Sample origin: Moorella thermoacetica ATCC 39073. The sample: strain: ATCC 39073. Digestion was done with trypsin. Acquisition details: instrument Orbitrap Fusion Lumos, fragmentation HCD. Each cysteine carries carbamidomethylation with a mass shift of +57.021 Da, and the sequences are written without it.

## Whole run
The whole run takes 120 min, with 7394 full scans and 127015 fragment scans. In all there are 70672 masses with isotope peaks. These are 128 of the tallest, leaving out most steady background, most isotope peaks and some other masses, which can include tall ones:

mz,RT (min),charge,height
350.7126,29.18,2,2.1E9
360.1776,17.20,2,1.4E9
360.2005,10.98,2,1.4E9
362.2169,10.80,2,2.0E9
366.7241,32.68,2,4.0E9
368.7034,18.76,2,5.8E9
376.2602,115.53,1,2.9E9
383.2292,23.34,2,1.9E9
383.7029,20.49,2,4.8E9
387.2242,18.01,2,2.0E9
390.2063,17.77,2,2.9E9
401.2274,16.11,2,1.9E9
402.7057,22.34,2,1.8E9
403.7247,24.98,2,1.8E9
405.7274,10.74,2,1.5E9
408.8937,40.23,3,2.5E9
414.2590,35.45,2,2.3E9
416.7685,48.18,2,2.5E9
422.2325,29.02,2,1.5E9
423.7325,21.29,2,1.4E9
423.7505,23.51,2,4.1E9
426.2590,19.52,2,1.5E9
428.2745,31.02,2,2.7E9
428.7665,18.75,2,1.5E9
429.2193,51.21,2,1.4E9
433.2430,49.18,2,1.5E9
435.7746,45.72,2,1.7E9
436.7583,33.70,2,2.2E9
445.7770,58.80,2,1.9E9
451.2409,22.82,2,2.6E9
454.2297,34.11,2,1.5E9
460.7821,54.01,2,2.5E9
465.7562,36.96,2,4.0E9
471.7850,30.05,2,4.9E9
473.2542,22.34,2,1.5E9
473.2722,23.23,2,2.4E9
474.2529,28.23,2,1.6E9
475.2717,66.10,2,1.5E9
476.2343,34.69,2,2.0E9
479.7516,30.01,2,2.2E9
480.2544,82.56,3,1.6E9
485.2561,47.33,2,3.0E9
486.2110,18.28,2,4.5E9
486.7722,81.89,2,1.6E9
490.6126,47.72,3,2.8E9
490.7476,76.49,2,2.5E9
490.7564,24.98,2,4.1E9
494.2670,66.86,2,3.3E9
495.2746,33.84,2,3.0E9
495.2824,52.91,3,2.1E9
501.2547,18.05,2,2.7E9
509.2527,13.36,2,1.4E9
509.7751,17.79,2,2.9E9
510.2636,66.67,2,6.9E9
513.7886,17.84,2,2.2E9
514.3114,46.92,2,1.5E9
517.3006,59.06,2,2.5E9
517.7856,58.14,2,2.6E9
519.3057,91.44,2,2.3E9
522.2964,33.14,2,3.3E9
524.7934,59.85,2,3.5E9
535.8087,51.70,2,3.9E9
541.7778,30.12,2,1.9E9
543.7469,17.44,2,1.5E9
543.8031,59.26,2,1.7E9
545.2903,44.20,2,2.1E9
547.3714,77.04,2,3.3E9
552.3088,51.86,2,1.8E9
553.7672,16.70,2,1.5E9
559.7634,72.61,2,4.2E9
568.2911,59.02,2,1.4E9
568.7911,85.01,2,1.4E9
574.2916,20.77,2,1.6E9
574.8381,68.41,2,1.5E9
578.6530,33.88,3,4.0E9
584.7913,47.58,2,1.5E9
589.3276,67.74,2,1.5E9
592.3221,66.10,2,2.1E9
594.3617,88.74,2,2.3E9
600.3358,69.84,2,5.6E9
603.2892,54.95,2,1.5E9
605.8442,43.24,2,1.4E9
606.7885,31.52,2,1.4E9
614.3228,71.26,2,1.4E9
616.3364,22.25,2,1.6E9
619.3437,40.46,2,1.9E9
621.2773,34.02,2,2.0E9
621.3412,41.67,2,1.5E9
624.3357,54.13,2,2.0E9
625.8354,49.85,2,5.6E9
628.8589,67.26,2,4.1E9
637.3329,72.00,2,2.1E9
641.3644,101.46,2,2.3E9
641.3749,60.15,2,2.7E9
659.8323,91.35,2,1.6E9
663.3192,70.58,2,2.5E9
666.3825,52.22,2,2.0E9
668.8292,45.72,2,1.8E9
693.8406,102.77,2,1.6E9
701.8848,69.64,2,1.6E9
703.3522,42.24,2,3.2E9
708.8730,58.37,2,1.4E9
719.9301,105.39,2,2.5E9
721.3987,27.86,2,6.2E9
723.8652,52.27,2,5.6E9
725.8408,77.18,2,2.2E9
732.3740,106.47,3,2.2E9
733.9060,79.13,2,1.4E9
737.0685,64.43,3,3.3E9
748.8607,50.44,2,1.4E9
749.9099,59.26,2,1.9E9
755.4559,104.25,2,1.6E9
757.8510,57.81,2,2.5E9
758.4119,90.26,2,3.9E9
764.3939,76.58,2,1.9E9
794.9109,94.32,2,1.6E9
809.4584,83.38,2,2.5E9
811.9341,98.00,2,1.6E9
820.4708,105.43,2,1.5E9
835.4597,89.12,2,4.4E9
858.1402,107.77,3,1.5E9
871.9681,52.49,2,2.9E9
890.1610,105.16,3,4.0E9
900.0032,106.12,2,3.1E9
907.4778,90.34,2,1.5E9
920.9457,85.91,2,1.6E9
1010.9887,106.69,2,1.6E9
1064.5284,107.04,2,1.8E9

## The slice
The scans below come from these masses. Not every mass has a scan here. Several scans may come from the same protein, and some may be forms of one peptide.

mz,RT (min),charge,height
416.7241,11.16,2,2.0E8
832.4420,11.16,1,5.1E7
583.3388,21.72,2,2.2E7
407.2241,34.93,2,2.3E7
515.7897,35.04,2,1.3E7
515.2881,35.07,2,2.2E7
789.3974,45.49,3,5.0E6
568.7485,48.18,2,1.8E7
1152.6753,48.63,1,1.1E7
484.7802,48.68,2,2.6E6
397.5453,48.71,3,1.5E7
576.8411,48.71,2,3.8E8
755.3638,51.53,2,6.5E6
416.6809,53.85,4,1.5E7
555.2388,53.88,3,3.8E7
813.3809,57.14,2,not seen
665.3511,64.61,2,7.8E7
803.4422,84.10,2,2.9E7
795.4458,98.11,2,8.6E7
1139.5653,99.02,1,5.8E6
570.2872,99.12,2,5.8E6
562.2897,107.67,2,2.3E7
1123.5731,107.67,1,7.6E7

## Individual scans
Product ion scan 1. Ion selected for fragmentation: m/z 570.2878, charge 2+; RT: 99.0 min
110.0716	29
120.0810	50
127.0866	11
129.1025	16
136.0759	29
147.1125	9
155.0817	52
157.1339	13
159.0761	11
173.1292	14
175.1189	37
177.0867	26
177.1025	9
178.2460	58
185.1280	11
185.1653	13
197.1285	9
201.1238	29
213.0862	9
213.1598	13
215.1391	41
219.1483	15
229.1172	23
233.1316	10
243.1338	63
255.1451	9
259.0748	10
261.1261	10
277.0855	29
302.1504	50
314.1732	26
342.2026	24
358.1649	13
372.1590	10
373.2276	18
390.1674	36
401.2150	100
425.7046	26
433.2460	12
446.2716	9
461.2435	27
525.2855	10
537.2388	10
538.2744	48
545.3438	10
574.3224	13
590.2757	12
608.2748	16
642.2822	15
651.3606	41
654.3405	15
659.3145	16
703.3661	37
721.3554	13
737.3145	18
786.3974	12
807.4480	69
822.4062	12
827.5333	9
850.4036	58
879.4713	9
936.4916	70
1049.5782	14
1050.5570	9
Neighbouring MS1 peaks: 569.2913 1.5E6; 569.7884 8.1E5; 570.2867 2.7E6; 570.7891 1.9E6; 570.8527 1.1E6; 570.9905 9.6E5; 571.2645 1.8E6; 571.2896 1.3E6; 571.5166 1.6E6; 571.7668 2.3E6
Peptide: IEAFLEM(ox)IAS (99%)
Protein: 2-hydroxyglutaryl-CoA dehydratase, D-component (Moth_1418, Q2RIK8)
Peaks accounted for:
* 120.0810 = immonium F
* 159.0761 = y2-H2O
* 177.0867 = y2
* 215.1391 = a2
* 243.1338 = b2
* 314.1732 = b3
* 372.1590 = int. LEM(ox)-H2O
* 390.1674 = int. LEM(ox)
* 433.2460 = a4
* 461.2435 = b4
* 537.2388 = int. FLEM(ox)
* 574.3224 = b5
* 703.3661 = b6
* 822.4062 = a7
* 850.4036 = b7

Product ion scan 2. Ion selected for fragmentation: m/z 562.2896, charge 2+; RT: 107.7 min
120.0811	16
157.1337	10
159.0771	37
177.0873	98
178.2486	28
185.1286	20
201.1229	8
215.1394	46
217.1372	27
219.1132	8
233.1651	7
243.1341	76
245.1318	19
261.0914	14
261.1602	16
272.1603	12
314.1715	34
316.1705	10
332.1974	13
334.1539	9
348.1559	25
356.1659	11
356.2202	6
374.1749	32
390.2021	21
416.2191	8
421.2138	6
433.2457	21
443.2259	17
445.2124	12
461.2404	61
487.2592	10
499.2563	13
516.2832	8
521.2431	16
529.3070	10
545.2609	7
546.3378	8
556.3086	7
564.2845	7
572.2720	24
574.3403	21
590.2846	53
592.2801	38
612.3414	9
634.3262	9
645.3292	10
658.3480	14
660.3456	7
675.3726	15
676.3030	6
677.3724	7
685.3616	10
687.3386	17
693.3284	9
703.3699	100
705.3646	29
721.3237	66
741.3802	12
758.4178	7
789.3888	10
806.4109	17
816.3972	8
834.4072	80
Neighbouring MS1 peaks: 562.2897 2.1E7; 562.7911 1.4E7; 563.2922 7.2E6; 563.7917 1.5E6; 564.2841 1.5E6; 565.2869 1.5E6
Relative to scan 1, this peptide measures about 16.00 Da lighter. Recurring here: that scan's b2, b3, b4, b6 and y2. Moved by the same mass: that scan's b7 to 834.4072.
Peptide: IEAFLEMIAS (98%)
Protein: 2-hydroxyglutaryl-CoA dehydratase, D-component (Moth_1418, Q2RIK8)
Peaks accounted for:
* 120.0811 = immonium F
* 157.1337 = int. IA-CO
* 159.0771 = y2-H2O
* 177.0873 = y2
* 185.1286 = int. IA
* 215.1394 = a2
* 217.1372 = int. MI-CO
* 219.1132 = int. AF
* 233.1651 = int. FL-CO
* 243.1341 = b2
* 245.1318 = int. MI
* 261.0914 = int. EM
* 261.1602 = int. FL
* 272.1603 = y3-H2O
* 314.1715 = b3
* 316.1705 = int. MIA
* 332.1974 = int. AFL
* 348.1559 = int. EAF
* 356.1659 = int. LEM-H2O
* 374.1749 = int. LEM
* 390.2021 = int. FLE
* 421.2138 = y4
* 433.2457 = a4
* 443.2259 = b4-H2O
* 445.2124 = int. EMIA
* 461.2404 = b4
* 487.2592 = int. LEMI
* 521.2431 = int. FLEM
* 556.3086 = b5-H2O
* 645.3292 = y6-H2O
* 675.3726 = a6
* 685.3616 = b6-H2O
* 703.3699 = b6
* 806.4109 = a7
* 816.3972 = b7-H2O
* 834.4072 = b7

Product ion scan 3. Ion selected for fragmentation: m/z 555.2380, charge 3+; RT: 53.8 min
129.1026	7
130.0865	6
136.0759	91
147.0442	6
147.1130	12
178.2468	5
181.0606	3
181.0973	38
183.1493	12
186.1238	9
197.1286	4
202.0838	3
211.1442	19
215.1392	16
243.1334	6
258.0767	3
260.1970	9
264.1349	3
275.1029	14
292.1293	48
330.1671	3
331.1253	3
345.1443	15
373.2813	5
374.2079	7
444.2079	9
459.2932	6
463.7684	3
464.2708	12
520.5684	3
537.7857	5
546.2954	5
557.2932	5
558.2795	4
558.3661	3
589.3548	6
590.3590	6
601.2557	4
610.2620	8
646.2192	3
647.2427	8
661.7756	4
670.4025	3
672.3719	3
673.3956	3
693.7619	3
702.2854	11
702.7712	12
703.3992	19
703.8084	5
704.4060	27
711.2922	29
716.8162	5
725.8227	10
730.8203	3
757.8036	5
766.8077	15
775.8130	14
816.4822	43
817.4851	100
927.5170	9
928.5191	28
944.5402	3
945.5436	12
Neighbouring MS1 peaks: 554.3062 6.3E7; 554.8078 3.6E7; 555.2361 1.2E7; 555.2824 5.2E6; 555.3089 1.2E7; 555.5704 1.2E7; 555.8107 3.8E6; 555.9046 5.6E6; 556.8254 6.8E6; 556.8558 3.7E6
Peptide: LESDYSEEDVAQLK plus a calcium ion in place of two protons (+37.947 Da), site not determined (90%)
Protein: 2-hydroxyglutaryl-CoA dehydratase, D-component (Moth_1418, Q2RIK8)
Peaks accounted for:
* 129.1026 = y1-H2O
* 130.0865 = y1-NH3
* 136.0759 = immonium Y
* 147.1130 = y1
* 215.1392 = a2
* 243.1334 = b2
* 260.1970 = y2
* 330.1671 = b3
* 459.2932 = y4
* 558.3661 = y5
* 601.2557 = y10-H2O++
* 610.2620 = y10++
* 673.3956 = y6
* 702.2854 = y12-H2O++
* 711.2922 = y12++
* 766.8077 = y13-H2O++
* 775.8130 = y13++

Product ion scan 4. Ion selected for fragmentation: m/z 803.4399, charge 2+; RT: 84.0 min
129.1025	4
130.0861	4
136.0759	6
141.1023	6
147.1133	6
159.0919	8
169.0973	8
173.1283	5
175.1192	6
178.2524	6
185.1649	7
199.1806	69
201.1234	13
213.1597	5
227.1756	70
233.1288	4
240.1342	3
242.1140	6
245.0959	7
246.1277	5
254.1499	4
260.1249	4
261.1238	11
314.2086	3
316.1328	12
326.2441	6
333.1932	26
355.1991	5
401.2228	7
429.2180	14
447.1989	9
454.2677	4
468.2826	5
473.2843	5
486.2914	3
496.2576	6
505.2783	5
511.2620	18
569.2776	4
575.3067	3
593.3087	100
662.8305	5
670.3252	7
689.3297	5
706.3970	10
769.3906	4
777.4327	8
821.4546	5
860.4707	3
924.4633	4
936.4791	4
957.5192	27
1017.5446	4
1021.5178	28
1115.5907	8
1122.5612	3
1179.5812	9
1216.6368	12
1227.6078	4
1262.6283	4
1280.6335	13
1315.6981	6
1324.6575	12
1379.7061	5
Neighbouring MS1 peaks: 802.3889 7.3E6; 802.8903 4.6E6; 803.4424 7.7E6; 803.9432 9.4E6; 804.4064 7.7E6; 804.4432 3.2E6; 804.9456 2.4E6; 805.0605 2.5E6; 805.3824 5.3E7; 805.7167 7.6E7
Peptide: ILVTGTPM(ox)ALPYWK (99%)
Protein: 2-hydroxyglutaryl-CoA dehydratase, D-component (Moth_1418, Q2RIK8)
Peaks accounted for:
* 129.1025 = y1-H2O
* 130.0861 = y1-NH3
* 136.0759 = immonium Y
* 147.1133 = y1
* 159.0919 = immonium W
* 173.1283 = int. VT-CO
* 185.1649 = int. LV-CO
* 199.1806 = a2
* 201.1234 = int. VT
* 213.1597 = int. LV
* 227.1756 = b2
* 233.1288 = int. PY-CO
* 242.1140 = int. TGT-H2O
* 245.0959 = int. PM(ox)
* 260.1249 = int. TGT
* 261.1238 = int. PY
* 314.2086 = int. LVT
* 316.1328 = int. PM(ox)A
* 326.2441 = b3
* 333.1932 = y2
* 429.2180 = int. PM(ox)AL
* 496.2576 = y3
* 511.2620 = y8++
* 593.3087 = y4
* 689.3297 = int. PM(ox)ALPY
* 706.3970 = y5
* 777.4327 = y6
* 860.4707 = y7-CH4SO
* 924.4633 = y7
* 957.5192 = y8-CH4SO
* 1021.5178 = y8
* 1115.5907 = y10-CH4SO
* 1122.5612 = y9
* 1179.5812 = y10
* 1216.6368 = y11-CH4SO
* 1262.6283 = y11-H2O
* 1280.6335 = y11
* 1315.6981 = y12-CH4SO
* 1379.7061 = y12
Probable co-eluting peptide: APLPGSFDYAAVEIR (2+), giving b2 169.0973, y1 175.1192, y7 821.4546, y8 936.4791, y11 1227.6078, y12 1324.6575

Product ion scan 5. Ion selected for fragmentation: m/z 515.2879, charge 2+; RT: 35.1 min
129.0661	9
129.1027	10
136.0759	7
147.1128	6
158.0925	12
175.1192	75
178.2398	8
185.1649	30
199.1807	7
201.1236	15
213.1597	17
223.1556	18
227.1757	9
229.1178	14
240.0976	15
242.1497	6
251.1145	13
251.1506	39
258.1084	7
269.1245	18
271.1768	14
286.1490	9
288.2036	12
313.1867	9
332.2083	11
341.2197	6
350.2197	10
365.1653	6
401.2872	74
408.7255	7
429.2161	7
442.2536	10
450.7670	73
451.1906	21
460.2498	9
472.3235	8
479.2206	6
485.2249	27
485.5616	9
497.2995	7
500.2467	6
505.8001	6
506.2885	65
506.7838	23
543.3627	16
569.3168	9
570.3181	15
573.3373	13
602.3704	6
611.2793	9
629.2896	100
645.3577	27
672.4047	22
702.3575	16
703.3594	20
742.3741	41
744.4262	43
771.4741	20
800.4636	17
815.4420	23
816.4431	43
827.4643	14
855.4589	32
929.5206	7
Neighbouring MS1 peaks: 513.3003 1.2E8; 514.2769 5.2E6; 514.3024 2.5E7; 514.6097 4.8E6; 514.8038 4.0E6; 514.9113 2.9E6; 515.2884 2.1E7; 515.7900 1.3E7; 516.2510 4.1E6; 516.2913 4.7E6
Peptide: ERVEDILR (99%)
Protein: 2-hydroxyglutaryl-CoA dehydratase, D-component (Moth_1418, Q2RIK8)
Peaks accounted for:
* 158.0925 = y1-NH3
* 175.1192 = y1
* 199.1807 = int. IL-CO
* 201.1236 = int. VE-CO
* 227.1757 = int. IL
* 229.1178 = int. VE
* 269.1245 = b2-NH3
* 271.1768 = y2-NH3
* 286.1490 = b2
* 288.2036 = y2
* 401.2872 = y3
* 442.2536 = y7-NH3++
* 450.7670 = y7++
* 500.2467 = int. RVED
* 506.2885 = p-H2O++
* 611.2793 = b5-H2O
* 629.2896 = b5
* 645.3577 = y5
* 742.3741 = b6
* 744.4262 = y6
* 827.4643 = a7
* 855.4589 = b7

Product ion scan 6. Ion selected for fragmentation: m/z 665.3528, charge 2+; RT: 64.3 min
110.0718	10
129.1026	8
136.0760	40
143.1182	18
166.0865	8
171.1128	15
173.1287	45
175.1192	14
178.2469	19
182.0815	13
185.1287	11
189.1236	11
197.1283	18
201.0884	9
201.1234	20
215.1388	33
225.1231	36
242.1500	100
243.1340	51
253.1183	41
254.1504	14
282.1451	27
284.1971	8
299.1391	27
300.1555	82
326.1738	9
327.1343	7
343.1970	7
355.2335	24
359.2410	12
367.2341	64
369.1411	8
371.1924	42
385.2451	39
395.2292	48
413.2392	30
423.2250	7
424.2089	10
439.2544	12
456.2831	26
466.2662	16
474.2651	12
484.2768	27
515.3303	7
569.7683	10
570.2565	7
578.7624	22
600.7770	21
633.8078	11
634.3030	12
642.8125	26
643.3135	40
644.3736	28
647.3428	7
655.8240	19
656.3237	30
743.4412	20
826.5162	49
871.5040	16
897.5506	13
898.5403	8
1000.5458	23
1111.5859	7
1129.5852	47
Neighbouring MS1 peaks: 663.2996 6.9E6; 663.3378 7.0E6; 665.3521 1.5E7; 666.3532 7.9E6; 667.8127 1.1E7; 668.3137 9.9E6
Peptide: TVEEQVK(ac)DLAR (90%)
Protein: 2-hydroxyglutaryl-CoA dehydratase, D-component (Moth_1418, Q2RIK8)
Peaks accounted for:
* 143.1182 = immonium K(ac)
* 173.1287 = a2
* 175.1192 = y1
* 201.1234 = b2
* 359.2410 = y3
* 474.2651 = y4
* 644.3736 = y5
* 743.4412 = y6
* 871.5040 = y7
* 1000.5458 = y8
* 1111.5859 = y9-H2O
* 1129.5852 = y9

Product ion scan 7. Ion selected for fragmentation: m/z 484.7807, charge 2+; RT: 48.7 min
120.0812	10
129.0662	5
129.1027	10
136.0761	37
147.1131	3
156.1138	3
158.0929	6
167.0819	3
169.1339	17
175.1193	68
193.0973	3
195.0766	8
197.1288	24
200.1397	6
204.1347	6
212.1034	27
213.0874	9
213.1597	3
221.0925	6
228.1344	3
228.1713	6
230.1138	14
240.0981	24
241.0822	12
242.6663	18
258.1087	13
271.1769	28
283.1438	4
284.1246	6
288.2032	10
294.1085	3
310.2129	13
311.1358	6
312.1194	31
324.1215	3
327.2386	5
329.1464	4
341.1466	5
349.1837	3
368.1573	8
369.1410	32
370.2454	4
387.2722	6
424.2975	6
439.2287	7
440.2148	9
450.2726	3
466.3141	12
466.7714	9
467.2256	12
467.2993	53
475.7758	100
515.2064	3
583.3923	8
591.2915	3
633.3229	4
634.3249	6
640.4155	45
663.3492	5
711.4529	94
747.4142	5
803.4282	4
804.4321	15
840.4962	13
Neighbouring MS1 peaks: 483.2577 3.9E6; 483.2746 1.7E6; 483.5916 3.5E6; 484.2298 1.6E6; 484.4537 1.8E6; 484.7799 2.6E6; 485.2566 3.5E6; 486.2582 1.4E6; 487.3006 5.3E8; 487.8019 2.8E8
Peptide: QEAGVPVLR (99%)
Protein: 2-hydroxyglutaryl-CoA dehydratase, D-component (Moth_1418, Q2RIK8)
Peaks accounted for:
* 129.0662 = int. AG
* 158.0929 = y1-NH3
* 169.1339 = int. VP-CO
* 175.1193 = y1
* 197.1288 = int. VP
* 213.1597 = int. VL
* 228.1344 = int. AGV
* 230.1138 = a2
* 240.0981 = b2-H2O
* 241.0822 = b2-NH3
* 242.6663 = y4++
* 258.1087 = b2
* 271.1769 = y2-NH3
* 288.2032 = y2
* 310.2129 = int. PVL
* 311.1358 = b3-H2O
* 312.1194 = b3-NH3
* 329.1464 = b3
* 368.1573 = b4-H2O
* 369.1410 = b4-NH3
* 370.2454 = y3-NH3
* 387.2722 = y3
* 466.3141 = y4-H2O
* 467.2256 = b5-H2O
* 467.2993 = y4-NH3
* 475.7758 = p-H2O++
* 583.3923 = y5
* 640.4155 = y6
* 663.3492 = b7-H2O
* 711.4529 = y7
* 840.4962 = y8

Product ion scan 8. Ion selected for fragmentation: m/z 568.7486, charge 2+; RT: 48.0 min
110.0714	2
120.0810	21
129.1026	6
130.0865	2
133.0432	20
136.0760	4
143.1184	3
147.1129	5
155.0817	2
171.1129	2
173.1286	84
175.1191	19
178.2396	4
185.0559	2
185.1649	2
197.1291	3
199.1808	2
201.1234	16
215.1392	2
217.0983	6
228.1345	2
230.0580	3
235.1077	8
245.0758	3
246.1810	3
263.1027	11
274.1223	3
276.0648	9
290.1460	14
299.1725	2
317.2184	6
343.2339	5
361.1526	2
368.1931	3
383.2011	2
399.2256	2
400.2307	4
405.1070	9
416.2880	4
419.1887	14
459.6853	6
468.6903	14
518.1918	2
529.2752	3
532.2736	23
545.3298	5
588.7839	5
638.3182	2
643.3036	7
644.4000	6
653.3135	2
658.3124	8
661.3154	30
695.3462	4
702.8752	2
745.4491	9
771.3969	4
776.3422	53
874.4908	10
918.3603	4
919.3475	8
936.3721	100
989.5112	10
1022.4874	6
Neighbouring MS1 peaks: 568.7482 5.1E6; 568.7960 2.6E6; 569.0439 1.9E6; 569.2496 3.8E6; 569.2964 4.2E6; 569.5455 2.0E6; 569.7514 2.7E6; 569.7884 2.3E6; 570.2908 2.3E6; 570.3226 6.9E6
Peptide: SLCDELEDR (99%)
Protein: 2-hydroxyglutaryl-CoA dehydratase, D-component (Moth_1418, Q2RIK8)
Peaks accounted for:
* 133.0432 = immonium C(cam)
* 173.1286 = a2
* 175.1191 = y1
* 201.1234 = b2
* 245.0758 = int. DE
* 274.1223 = int. LC
* 276.0648 = int. CD
* 290.1460 = y2
* 361.1526 = b3
* 405.1070 = int. CDE
* 419.1887 = y3
* 459.6853 = y7-H2O++
* 468.6903 = y7++
* 518.1918 = int. LCDE
* 532.2736 = y4
* 643.3036 = y5-H2O
* 661.3154 = y5
* 776.3422 = y6
* 918.3603 = y7-H2O
* 919.3475 = y7-NH3
* 936.3721 = y7

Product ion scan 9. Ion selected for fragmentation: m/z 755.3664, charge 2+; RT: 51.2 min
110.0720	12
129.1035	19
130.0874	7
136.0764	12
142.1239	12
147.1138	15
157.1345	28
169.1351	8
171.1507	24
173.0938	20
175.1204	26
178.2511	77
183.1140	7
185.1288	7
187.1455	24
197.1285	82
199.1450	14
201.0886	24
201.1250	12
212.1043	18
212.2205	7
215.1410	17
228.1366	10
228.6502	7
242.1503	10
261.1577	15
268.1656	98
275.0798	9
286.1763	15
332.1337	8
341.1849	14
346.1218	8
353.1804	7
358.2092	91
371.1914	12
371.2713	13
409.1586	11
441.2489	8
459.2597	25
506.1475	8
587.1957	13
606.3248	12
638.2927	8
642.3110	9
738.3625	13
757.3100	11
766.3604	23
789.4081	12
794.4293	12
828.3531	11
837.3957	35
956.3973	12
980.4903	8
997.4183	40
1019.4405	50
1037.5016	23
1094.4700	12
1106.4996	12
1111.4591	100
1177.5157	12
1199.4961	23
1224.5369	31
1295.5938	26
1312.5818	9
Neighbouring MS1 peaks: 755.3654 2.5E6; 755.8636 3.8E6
Peptide: LTAINCACFTPNK (99%)
Protein: 2-hydroxyglutaryl-CoA dehydratase, D-component (Moth_1418, Q2RIK8)
Peaks accounted for:
* 129.1035 = y1-H2O
* 130.0874 = y1-NH3
* 147.1138 = y1
* 157.1345 = int. AI-CO
* 173.0938 = int. TA
* 185.1288 = int. AI
* 187.1455 = a2
* 197.1285 = b2-H2O
* 212.1043 = int. PN
* 215.1410 = b2
* 228.1366 = int. IN
* 261.1577 = y2
* 268.1656 = b3-H2O
* 275.0798 = int. NC
* 286.1763 = b3
* 341.1849 = y3-NH3
* 346.1218 = int. NCA
* 358.2092 = y3
* 409.1586 = int. CFT
* 441.2489 = y4-H2O
* 459.2597 = y4
* 506.1475 = int. NCAC
* 606.3248 = y5
* 766.3604 = y6
* 837.3957 = y7
* 997.4183 = y8
* 1111.4591 = y9
* 1224.5369 = y10
* 1295.5938 = y11

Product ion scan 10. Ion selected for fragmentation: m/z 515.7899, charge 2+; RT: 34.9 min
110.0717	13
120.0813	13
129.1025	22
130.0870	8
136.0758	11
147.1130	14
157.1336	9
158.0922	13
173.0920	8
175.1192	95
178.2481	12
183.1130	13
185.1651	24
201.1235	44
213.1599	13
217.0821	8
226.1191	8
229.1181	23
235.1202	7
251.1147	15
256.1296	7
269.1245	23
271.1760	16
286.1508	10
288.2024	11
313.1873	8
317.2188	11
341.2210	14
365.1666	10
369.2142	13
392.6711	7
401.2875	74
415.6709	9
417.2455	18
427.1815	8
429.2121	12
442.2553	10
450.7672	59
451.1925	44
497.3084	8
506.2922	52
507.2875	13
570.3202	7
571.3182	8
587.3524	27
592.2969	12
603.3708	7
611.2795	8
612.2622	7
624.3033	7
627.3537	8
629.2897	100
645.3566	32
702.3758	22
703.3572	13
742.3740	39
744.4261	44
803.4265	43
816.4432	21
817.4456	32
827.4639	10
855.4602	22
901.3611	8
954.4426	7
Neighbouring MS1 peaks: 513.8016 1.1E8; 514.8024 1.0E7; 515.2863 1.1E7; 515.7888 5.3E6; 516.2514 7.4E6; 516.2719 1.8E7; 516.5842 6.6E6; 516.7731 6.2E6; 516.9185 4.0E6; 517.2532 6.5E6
Peptide: ERVEDILR selected as M+1 (99%)
Protein: 2-hydroxyglutaryl-CoA dehydratase, D-component (Moth_1418, Q2RIK8)
Peaks accounted for:
* 158.0922 = y1-NH3
* 175.1192 = y1
* 201.1235 = int. VE-CO
* 229.1181 = int. VE
* 269.1245 = b2-NH3
* 271.1760 = y2-NH3
* 286.1508 = b2
* 288.2024 = y2
* 401.2875 = y3
* 442.2553 = y7-NH3++
* 450.7672 = y7++
* 611.2795 = b5-H2O
* 612.2622 = b5-NH3
* 629.2897 = b5
* 645.3566 = y5
* 742.3740 = b6
* 744.4261 = y6
* 827.4639 = a7
* 855.4602 = b7

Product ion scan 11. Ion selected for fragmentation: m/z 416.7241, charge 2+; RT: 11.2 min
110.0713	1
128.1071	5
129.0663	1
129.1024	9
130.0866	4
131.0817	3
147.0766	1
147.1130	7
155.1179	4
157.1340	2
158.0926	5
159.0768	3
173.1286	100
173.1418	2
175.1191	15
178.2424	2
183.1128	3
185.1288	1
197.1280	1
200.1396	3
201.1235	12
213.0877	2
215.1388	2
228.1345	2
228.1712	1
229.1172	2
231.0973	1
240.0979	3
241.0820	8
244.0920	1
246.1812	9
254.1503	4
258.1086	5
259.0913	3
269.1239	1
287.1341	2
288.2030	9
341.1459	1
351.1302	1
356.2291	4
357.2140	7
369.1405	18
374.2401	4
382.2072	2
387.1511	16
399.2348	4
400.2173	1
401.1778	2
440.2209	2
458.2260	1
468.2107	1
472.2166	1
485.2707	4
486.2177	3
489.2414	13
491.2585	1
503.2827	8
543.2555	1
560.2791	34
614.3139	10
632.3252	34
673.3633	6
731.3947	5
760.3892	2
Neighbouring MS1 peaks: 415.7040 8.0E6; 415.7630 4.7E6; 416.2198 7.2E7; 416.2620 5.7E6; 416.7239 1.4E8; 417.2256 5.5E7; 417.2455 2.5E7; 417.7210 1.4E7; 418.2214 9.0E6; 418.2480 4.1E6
Relative to scan 6, the neutral mass is about 497.26 Da lighter. The peaks in common include scan 6's b2. Moved by the same mass: scan 6's y5 to 147.1130 (y1 here), y6 to 246.1812 (y2 here), y7 to 374.2401 (y3 here), y8 to 503.2827 (y4 here), y9 to 632.3252 (y5 here).
Peptide: TVEEQVK (99%)
Protein: 2-hydroxyglutaryl-CoA dehydratase, D-component (Moth_1418, Q2RIK8)
Peaks accounted for:
* 129.1024 = y1-H2O
* 130.0866 = y1-NH3
* 147.1130 = y1
* 173.1286 = a2
* 183.1128 = b2-H2O
* 200.1396 = int. QV-CO
* 201.1235 = b2
* 228.1345 = int. QV
* 228.1712 = y2-H2O
* 229.1172 = int. VE
* 231.0973 = int. EE-CO
* 240.0979 = int. EQ-H2O
* 241.0820 = int. EE-H2O
* 246.1812 = y2
* 258.1086 = int. EQ
* 259.0913 = int. EE
* 356.2291 = y3-H2O
* 357.2140 = y3-NH3
* 369.1405 = int. EEQ-H2O
* 374.2401 = y3
* 387.1511 = int. EEQ
* 485.2707 = y4-H2O
* 486.2177 = int. VEEQ
* 503.2827 = y4
* 614.3139 = y5-H2O
* 632.3252 = y5
* 731.3947 = y6

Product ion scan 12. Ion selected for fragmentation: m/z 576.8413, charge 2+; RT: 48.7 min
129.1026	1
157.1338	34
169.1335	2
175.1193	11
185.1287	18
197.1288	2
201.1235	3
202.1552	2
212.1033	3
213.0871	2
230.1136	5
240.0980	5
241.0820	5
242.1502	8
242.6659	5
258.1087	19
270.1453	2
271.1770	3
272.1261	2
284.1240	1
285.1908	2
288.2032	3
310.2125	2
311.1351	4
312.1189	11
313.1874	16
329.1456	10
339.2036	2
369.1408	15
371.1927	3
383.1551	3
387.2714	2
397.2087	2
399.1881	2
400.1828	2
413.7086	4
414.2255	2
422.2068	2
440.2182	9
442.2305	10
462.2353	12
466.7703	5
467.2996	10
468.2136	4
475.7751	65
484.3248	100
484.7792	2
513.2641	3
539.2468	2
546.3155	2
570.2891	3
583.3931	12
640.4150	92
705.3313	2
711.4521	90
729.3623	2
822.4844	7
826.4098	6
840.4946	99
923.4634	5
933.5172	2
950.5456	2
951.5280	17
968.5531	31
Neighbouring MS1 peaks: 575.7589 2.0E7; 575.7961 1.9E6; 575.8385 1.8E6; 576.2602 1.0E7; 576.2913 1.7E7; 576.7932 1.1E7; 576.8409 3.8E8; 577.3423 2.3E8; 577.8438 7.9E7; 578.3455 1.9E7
Against scan 7, this peptide measures about 184.12 Da heavier. The two peak together, so the shorter may have broken off the longer in the ion source. Recurring here: that scan's y1, y2, y3, y5, y6, y7 and y8. Shifted by that mass: scan 7's b2 to 442.2305 (b4 here), b3 to 513.2641 (b5 here).
Peptide: ALQEAGVPVLR (99%)
Protein: 2-hydroxyglutaryl-CoA dehydratase, D-component (Moth_1418, Q2RIK8)
Peaks accounted for:
* 157.1338 = a2
* 169.1335 = int. VP-CO
* 175.1193 = y1
* 185.1287 = b2
* 197.1288 = int. VP
* 230.1136 = int. QE-CO
* 240.0980 = int. QE-H2O
* 242.1502 = int. LQ
* 258.1087 = int. QE
* 271.1770 = y2-NH3
* 285.1908 = a3
* 288.2032 = y2
* 310.2125 = int. PVL
* 311.1351 = int. QEA-H2O
* 313.1874 = b3
* 329.1456 = int. QEA
* 371.1927 = int. LQE
* 387.2714 = y3
* 442.2305 = b4
* 467.2996 = y4-NH3
* 475.7751 = y9-H2O++
* 484.3248 = y4
* 484.7792 = y9++
* 513.2641 = b5
* 570.2891 = b6
* 583.3931 = y5
* 640.4150 = y6
* 711.4521 = y7
* 822.4844 = y8-H2O
* 840.4946 = y8
* 950.5456 = y9-H2O
* 951.5280 = y9-NH3
* 968.5531 = y9

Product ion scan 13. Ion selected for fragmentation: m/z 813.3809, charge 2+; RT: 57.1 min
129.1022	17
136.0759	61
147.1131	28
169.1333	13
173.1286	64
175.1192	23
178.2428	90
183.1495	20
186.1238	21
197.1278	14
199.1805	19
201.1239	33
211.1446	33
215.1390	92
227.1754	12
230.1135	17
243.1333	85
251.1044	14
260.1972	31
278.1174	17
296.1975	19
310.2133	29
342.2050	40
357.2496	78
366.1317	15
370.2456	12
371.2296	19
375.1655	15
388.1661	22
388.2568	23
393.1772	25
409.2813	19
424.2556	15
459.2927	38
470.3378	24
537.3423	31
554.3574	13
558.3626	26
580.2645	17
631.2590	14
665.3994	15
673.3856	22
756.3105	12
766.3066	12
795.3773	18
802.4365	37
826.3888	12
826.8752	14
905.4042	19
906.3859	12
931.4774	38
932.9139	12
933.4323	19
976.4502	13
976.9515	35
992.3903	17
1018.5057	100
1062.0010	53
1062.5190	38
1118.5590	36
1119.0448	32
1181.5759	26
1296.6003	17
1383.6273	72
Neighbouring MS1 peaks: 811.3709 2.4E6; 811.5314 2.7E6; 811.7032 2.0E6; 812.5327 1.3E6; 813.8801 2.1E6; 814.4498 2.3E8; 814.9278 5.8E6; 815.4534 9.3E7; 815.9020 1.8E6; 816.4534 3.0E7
Compared with scan 3, the neutral mass is about 37.94 Da lighter. Recurring here: that scan's b2, y1, y2, y4, y5 and y6.
Peptide: LESDYSEEDVAQLK (99%)
Protein: 2-hydroxyglutaryl-CoA dehydratase, D-component (Moth_1418, Q2RIK8)
Peaks accounted for:
* 129.1022 = y1-H2O
* 136.0759 = immonium Y
* 147.1131 = y1
* 215.1390 = a2
* 243.1333 = b2
* 260.1972 = y2
* 366.1317 = int. SDY
* 370.2456 = y3-H2O
* 371.2296 = y3-NH3
* 388.2568 = y3
* 459.2927 = y4
* 558.3626 = y5
* 673.3856 = y6
* 802.4365 = y7
* 931.4774 = y8
* 1018.5057 = y9
* 1181.5759 = y10
* 1296.6003 = y11
* 1383.6273 = y12

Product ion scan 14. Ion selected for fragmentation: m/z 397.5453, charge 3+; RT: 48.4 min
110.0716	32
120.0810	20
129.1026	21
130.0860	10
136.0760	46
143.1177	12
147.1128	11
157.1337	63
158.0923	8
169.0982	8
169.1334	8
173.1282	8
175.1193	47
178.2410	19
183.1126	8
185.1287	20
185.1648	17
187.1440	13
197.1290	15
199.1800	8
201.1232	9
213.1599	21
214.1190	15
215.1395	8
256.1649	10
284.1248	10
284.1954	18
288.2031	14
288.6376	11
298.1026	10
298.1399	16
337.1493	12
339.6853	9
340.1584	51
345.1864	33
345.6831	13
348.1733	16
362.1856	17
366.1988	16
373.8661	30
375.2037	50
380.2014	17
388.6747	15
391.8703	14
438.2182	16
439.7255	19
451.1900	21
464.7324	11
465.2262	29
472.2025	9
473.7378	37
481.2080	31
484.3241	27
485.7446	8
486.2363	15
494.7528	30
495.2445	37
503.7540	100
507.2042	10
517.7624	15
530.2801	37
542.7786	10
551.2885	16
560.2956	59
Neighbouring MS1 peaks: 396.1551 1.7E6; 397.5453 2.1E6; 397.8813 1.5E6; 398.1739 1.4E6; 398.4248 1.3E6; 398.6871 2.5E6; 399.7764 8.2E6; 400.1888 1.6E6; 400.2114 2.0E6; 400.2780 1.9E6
Peptide: unidentified

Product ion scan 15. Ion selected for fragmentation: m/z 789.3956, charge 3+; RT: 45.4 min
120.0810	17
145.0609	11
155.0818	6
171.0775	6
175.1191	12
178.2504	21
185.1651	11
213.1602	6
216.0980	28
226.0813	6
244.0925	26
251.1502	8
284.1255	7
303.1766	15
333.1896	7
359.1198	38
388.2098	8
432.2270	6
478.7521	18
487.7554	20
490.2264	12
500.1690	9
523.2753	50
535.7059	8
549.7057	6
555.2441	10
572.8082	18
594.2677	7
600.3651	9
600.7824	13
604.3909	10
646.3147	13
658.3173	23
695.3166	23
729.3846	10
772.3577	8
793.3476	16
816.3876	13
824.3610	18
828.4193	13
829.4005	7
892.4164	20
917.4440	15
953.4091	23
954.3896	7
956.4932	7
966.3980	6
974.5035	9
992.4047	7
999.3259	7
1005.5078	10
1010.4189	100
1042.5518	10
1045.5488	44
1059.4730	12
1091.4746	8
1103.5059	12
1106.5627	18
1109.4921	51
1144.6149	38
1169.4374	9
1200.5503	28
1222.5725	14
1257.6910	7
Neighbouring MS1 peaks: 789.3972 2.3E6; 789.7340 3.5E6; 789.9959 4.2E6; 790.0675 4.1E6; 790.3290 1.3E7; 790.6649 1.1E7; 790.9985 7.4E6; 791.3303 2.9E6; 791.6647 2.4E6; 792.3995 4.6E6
Peptide: LHHLVETSGAVIVGEETCTGTR (99%)
Protein: 2-hydroxyglutaryl-CoA dehydratase, D-component (Moth_1418, Q2RIK8)
Peaks accounted for:
* 145.0609 = int. SG
* 175.1191 = y1
* 185.1651 = int. LV-CO
* 213.1602 = int. LV
* 216.0980 = int. SGA
* 251.1502 = b2
* 333.1896 = y3
* 388.2098 = b3
* 478.7521 = b9-H2O++
* 487.7554 = b9++
* 523.2753 = b10++
* 555.2441 = y10++
* 572.8082 = b11++
* 594.2677 = y5
* 600.3651 = b5
* 695.3166 = y6
* 824.3610 = y7
* 953.4091 = y8
* 956.4932 = b9-H2O
* 974.5035 = b9
* 992.4047 = y9-H2O
* 1010.4189 = y9
* 1045.5488 = b10
* 1091.4746 = y10-H2O
* 1109.4921 = y10
* 1144.6149 = b11
* 1222.5725 = y11
* 1257.6910 = b12
Probable co-eluting peptide: NEDITIVM(ox)GVNNDK (2+), giving b2 244.0925, b3 359.1198, y4 490.2264, y6 646.3147, y7 793.3476, y8 892.4164, y9 1005.5078

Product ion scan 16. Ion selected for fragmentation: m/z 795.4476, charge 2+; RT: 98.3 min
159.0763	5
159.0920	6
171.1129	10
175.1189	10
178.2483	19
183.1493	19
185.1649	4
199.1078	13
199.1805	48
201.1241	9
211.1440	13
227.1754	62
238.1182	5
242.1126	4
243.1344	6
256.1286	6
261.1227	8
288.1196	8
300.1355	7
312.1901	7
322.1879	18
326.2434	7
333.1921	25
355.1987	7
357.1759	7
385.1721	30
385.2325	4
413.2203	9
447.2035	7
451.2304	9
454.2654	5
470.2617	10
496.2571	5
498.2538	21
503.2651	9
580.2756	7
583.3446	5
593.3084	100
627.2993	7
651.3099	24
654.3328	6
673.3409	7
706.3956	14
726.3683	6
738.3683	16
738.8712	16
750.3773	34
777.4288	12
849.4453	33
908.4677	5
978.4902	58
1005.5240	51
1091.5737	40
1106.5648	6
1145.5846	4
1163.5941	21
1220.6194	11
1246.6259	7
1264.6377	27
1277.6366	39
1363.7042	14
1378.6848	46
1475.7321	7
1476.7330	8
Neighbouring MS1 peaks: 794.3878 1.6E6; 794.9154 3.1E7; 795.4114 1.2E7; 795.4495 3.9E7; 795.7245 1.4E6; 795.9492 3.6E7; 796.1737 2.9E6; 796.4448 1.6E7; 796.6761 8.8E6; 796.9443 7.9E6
Against scan 4, this peptide measures about 15.98 Da lighter. Recurring here: that scan's b2, b3, y2, y3, y4, y5 and y6. Moved by the same mass, divided by the ion's charge: scan 4's y7 to 908.4677, y8 to 1005.5240, y8++ to 503.2651, y9 to 1106.5648, y10 to 1163.5941.
Peptide: ILVTGTPMALPYWK (90%)
Protein: 2-hydroxyglutaryl-CoA dehydratase, D-component (Moth_1418, Q2RIK8)
Peaks accounted for:
* 159.0920 = immonium W
* 199.1805 = a2
* 227.1754 = b2
* 238.1182 = int. GTP-H2O
* 256.1286 = int. GTP
* 300.1355 = int. PMA
* 326.2434 = b3
* 333.1921 = y2
* 357.1759 = int. TGTP
* 413.2203 = int. PMAL
* 447.2035 = int. PYW
* 496.2571 = y3
* 503.2651 = y8++
* 593.3084 = y4
* 673.3409 = int. PMALPY
* 706.3956 = y5
* 777.4288 = y6
* 908.4677 = y7
* 1005.5240 = y8
* 1106.5648 = y9
* 1145.5846 = y10-H2O
* 1163.5941 = y10
* 1246.6259 = y11-H2O
* 1264.6377 = y11
* 1363.7042 = y12
Probable co-eluting peptide: LPTGEIEVVAEEFR (2+), giving y1 175.1189, b2 211.1440, b3 312.1901, y2 322.1879, y3 451.2304, b5 498.2538, y4 580.2756, y5 651.3099, y6 750.3773, y7 849.4453, y8 978.4902, y9 1091.5737, y10 1220.6194, y11 1277.6366, y12 1378.6848, y13 1475.7321

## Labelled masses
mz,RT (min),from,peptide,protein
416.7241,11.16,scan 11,TVEEQVK,"2-hydroxyglutaryl-CoA dehydratase, D-component (Q2RIK8)"
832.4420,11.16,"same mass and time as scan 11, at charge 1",TVEEQVK,"2-hydroxyglutaryl-CoA dehydratase, D-component (Q2RIK8)"
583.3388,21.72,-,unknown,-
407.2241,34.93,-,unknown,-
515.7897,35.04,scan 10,ERVEDILR selected as M+1,"2-hydroxyglutaryl-CoA dehydratase, D-component (Q2RIK8)"
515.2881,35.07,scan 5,ERVEDILR,"2-hydroxyglutaryl-CoA dehydratase, D-component (Q2RIK8)"
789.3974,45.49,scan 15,LHHLVETSGAVIVGEETCTGTR,"2-hydroxyglutaryl-CoA dehydratase, D-component (Q2RIK8)"
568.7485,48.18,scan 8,SLCDELEDR,"2-hydroxyglutaryl-CoA dehydratase, D-component (Q2RIK8)"
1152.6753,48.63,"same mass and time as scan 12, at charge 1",ALQEAGVPVLR,"2-hydroxyglutaryl-CoA dehydratase, D-component (Q2RIK8)"
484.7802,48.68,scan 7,QEAGVPVLR,"2-hydroxyglutaryl-CoA dehydratase, D-component (Q2RIK8)"
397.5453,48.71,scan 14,unknown,-
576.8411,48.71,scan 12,ALQEAGVPVLR,"2-hydroxyglutaryl-CoA dehydratase, D-component (Q2RIK8)"
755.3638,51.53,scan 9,LTAINCACFTPNK,"2-hydroxyglutaryl-CoA dehydratase, D-component (Q2RIK8)"
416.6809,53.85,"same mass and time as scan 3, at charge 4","LESDYSEEDVAQLK and a calcium ion in place of two protons (+37.947 Da), position not fixed by the fragments","2-hydroxyglutaryl-CoA dehydratase, D-component (Q2RIK8)"
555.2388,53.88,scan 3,LESDYSEEDVAQLK with a calcium ion in place of two protons (+37.947 Da) (unlocalised),"2-hydroxyglutaryl-CoA dehydratase, D-component (Q2RIK8)"
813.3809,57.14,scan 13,LESDYSEEDVAQLK,"2-hydroxyglutaryl-CoA dehydratase, D-component (Q2RIK8)"
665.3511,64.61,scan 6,TVEEQVK(ac)DLAR,"2-hydroxyglutaryl-CoA dehydratase, D-component (Q2RIK8)"
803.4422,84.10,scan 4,ILVTGTPM(ox)ALPYWK,"2-hydroxyglutaryl-CoA dehydratase, D-component (Q2RIK8)"
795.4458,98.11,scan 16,ILVTGTPMALPYWK,"2-hydroxyglutaryl-CoA dehydratase, D-component (Q2RIK8)"
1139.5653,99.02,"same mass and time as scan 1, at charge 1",IEAFLEM(ox)IAS,"2-hydroxyglutaryl-CoA dehydratase, D-component (Q2RIK8)"
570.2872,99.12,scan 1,IEAFLEM(ox)IAS,"2-hydroxyglutaryl-CoA dehydratase, D-component (Q2RIK8)"
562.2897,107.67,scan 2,IEAFLEMIAS,"2-hydroxyglutaryl-CoA dehydratase, D-component (Q2RIK8)"
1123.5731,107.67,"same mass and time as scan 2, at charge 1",IEAFLEMIAS,"2-hydroxyglutaryl-CoA dehydratase, D-component (Q2RIK8)"

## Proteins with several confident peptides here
- Scans 1, 2, 3, 4, 5, 6, 7, 8, 9, 10, 11, 12, 13, 15 and 16: 11 peptides of 2-hydroxyglutaryl-CoA dehydratase, D-component (Moth_1418, Q2RIK8). These scans cover residues 267-275, 290-325, 337-347, 349-369, 400-424 and 427-436 of its 436 residues.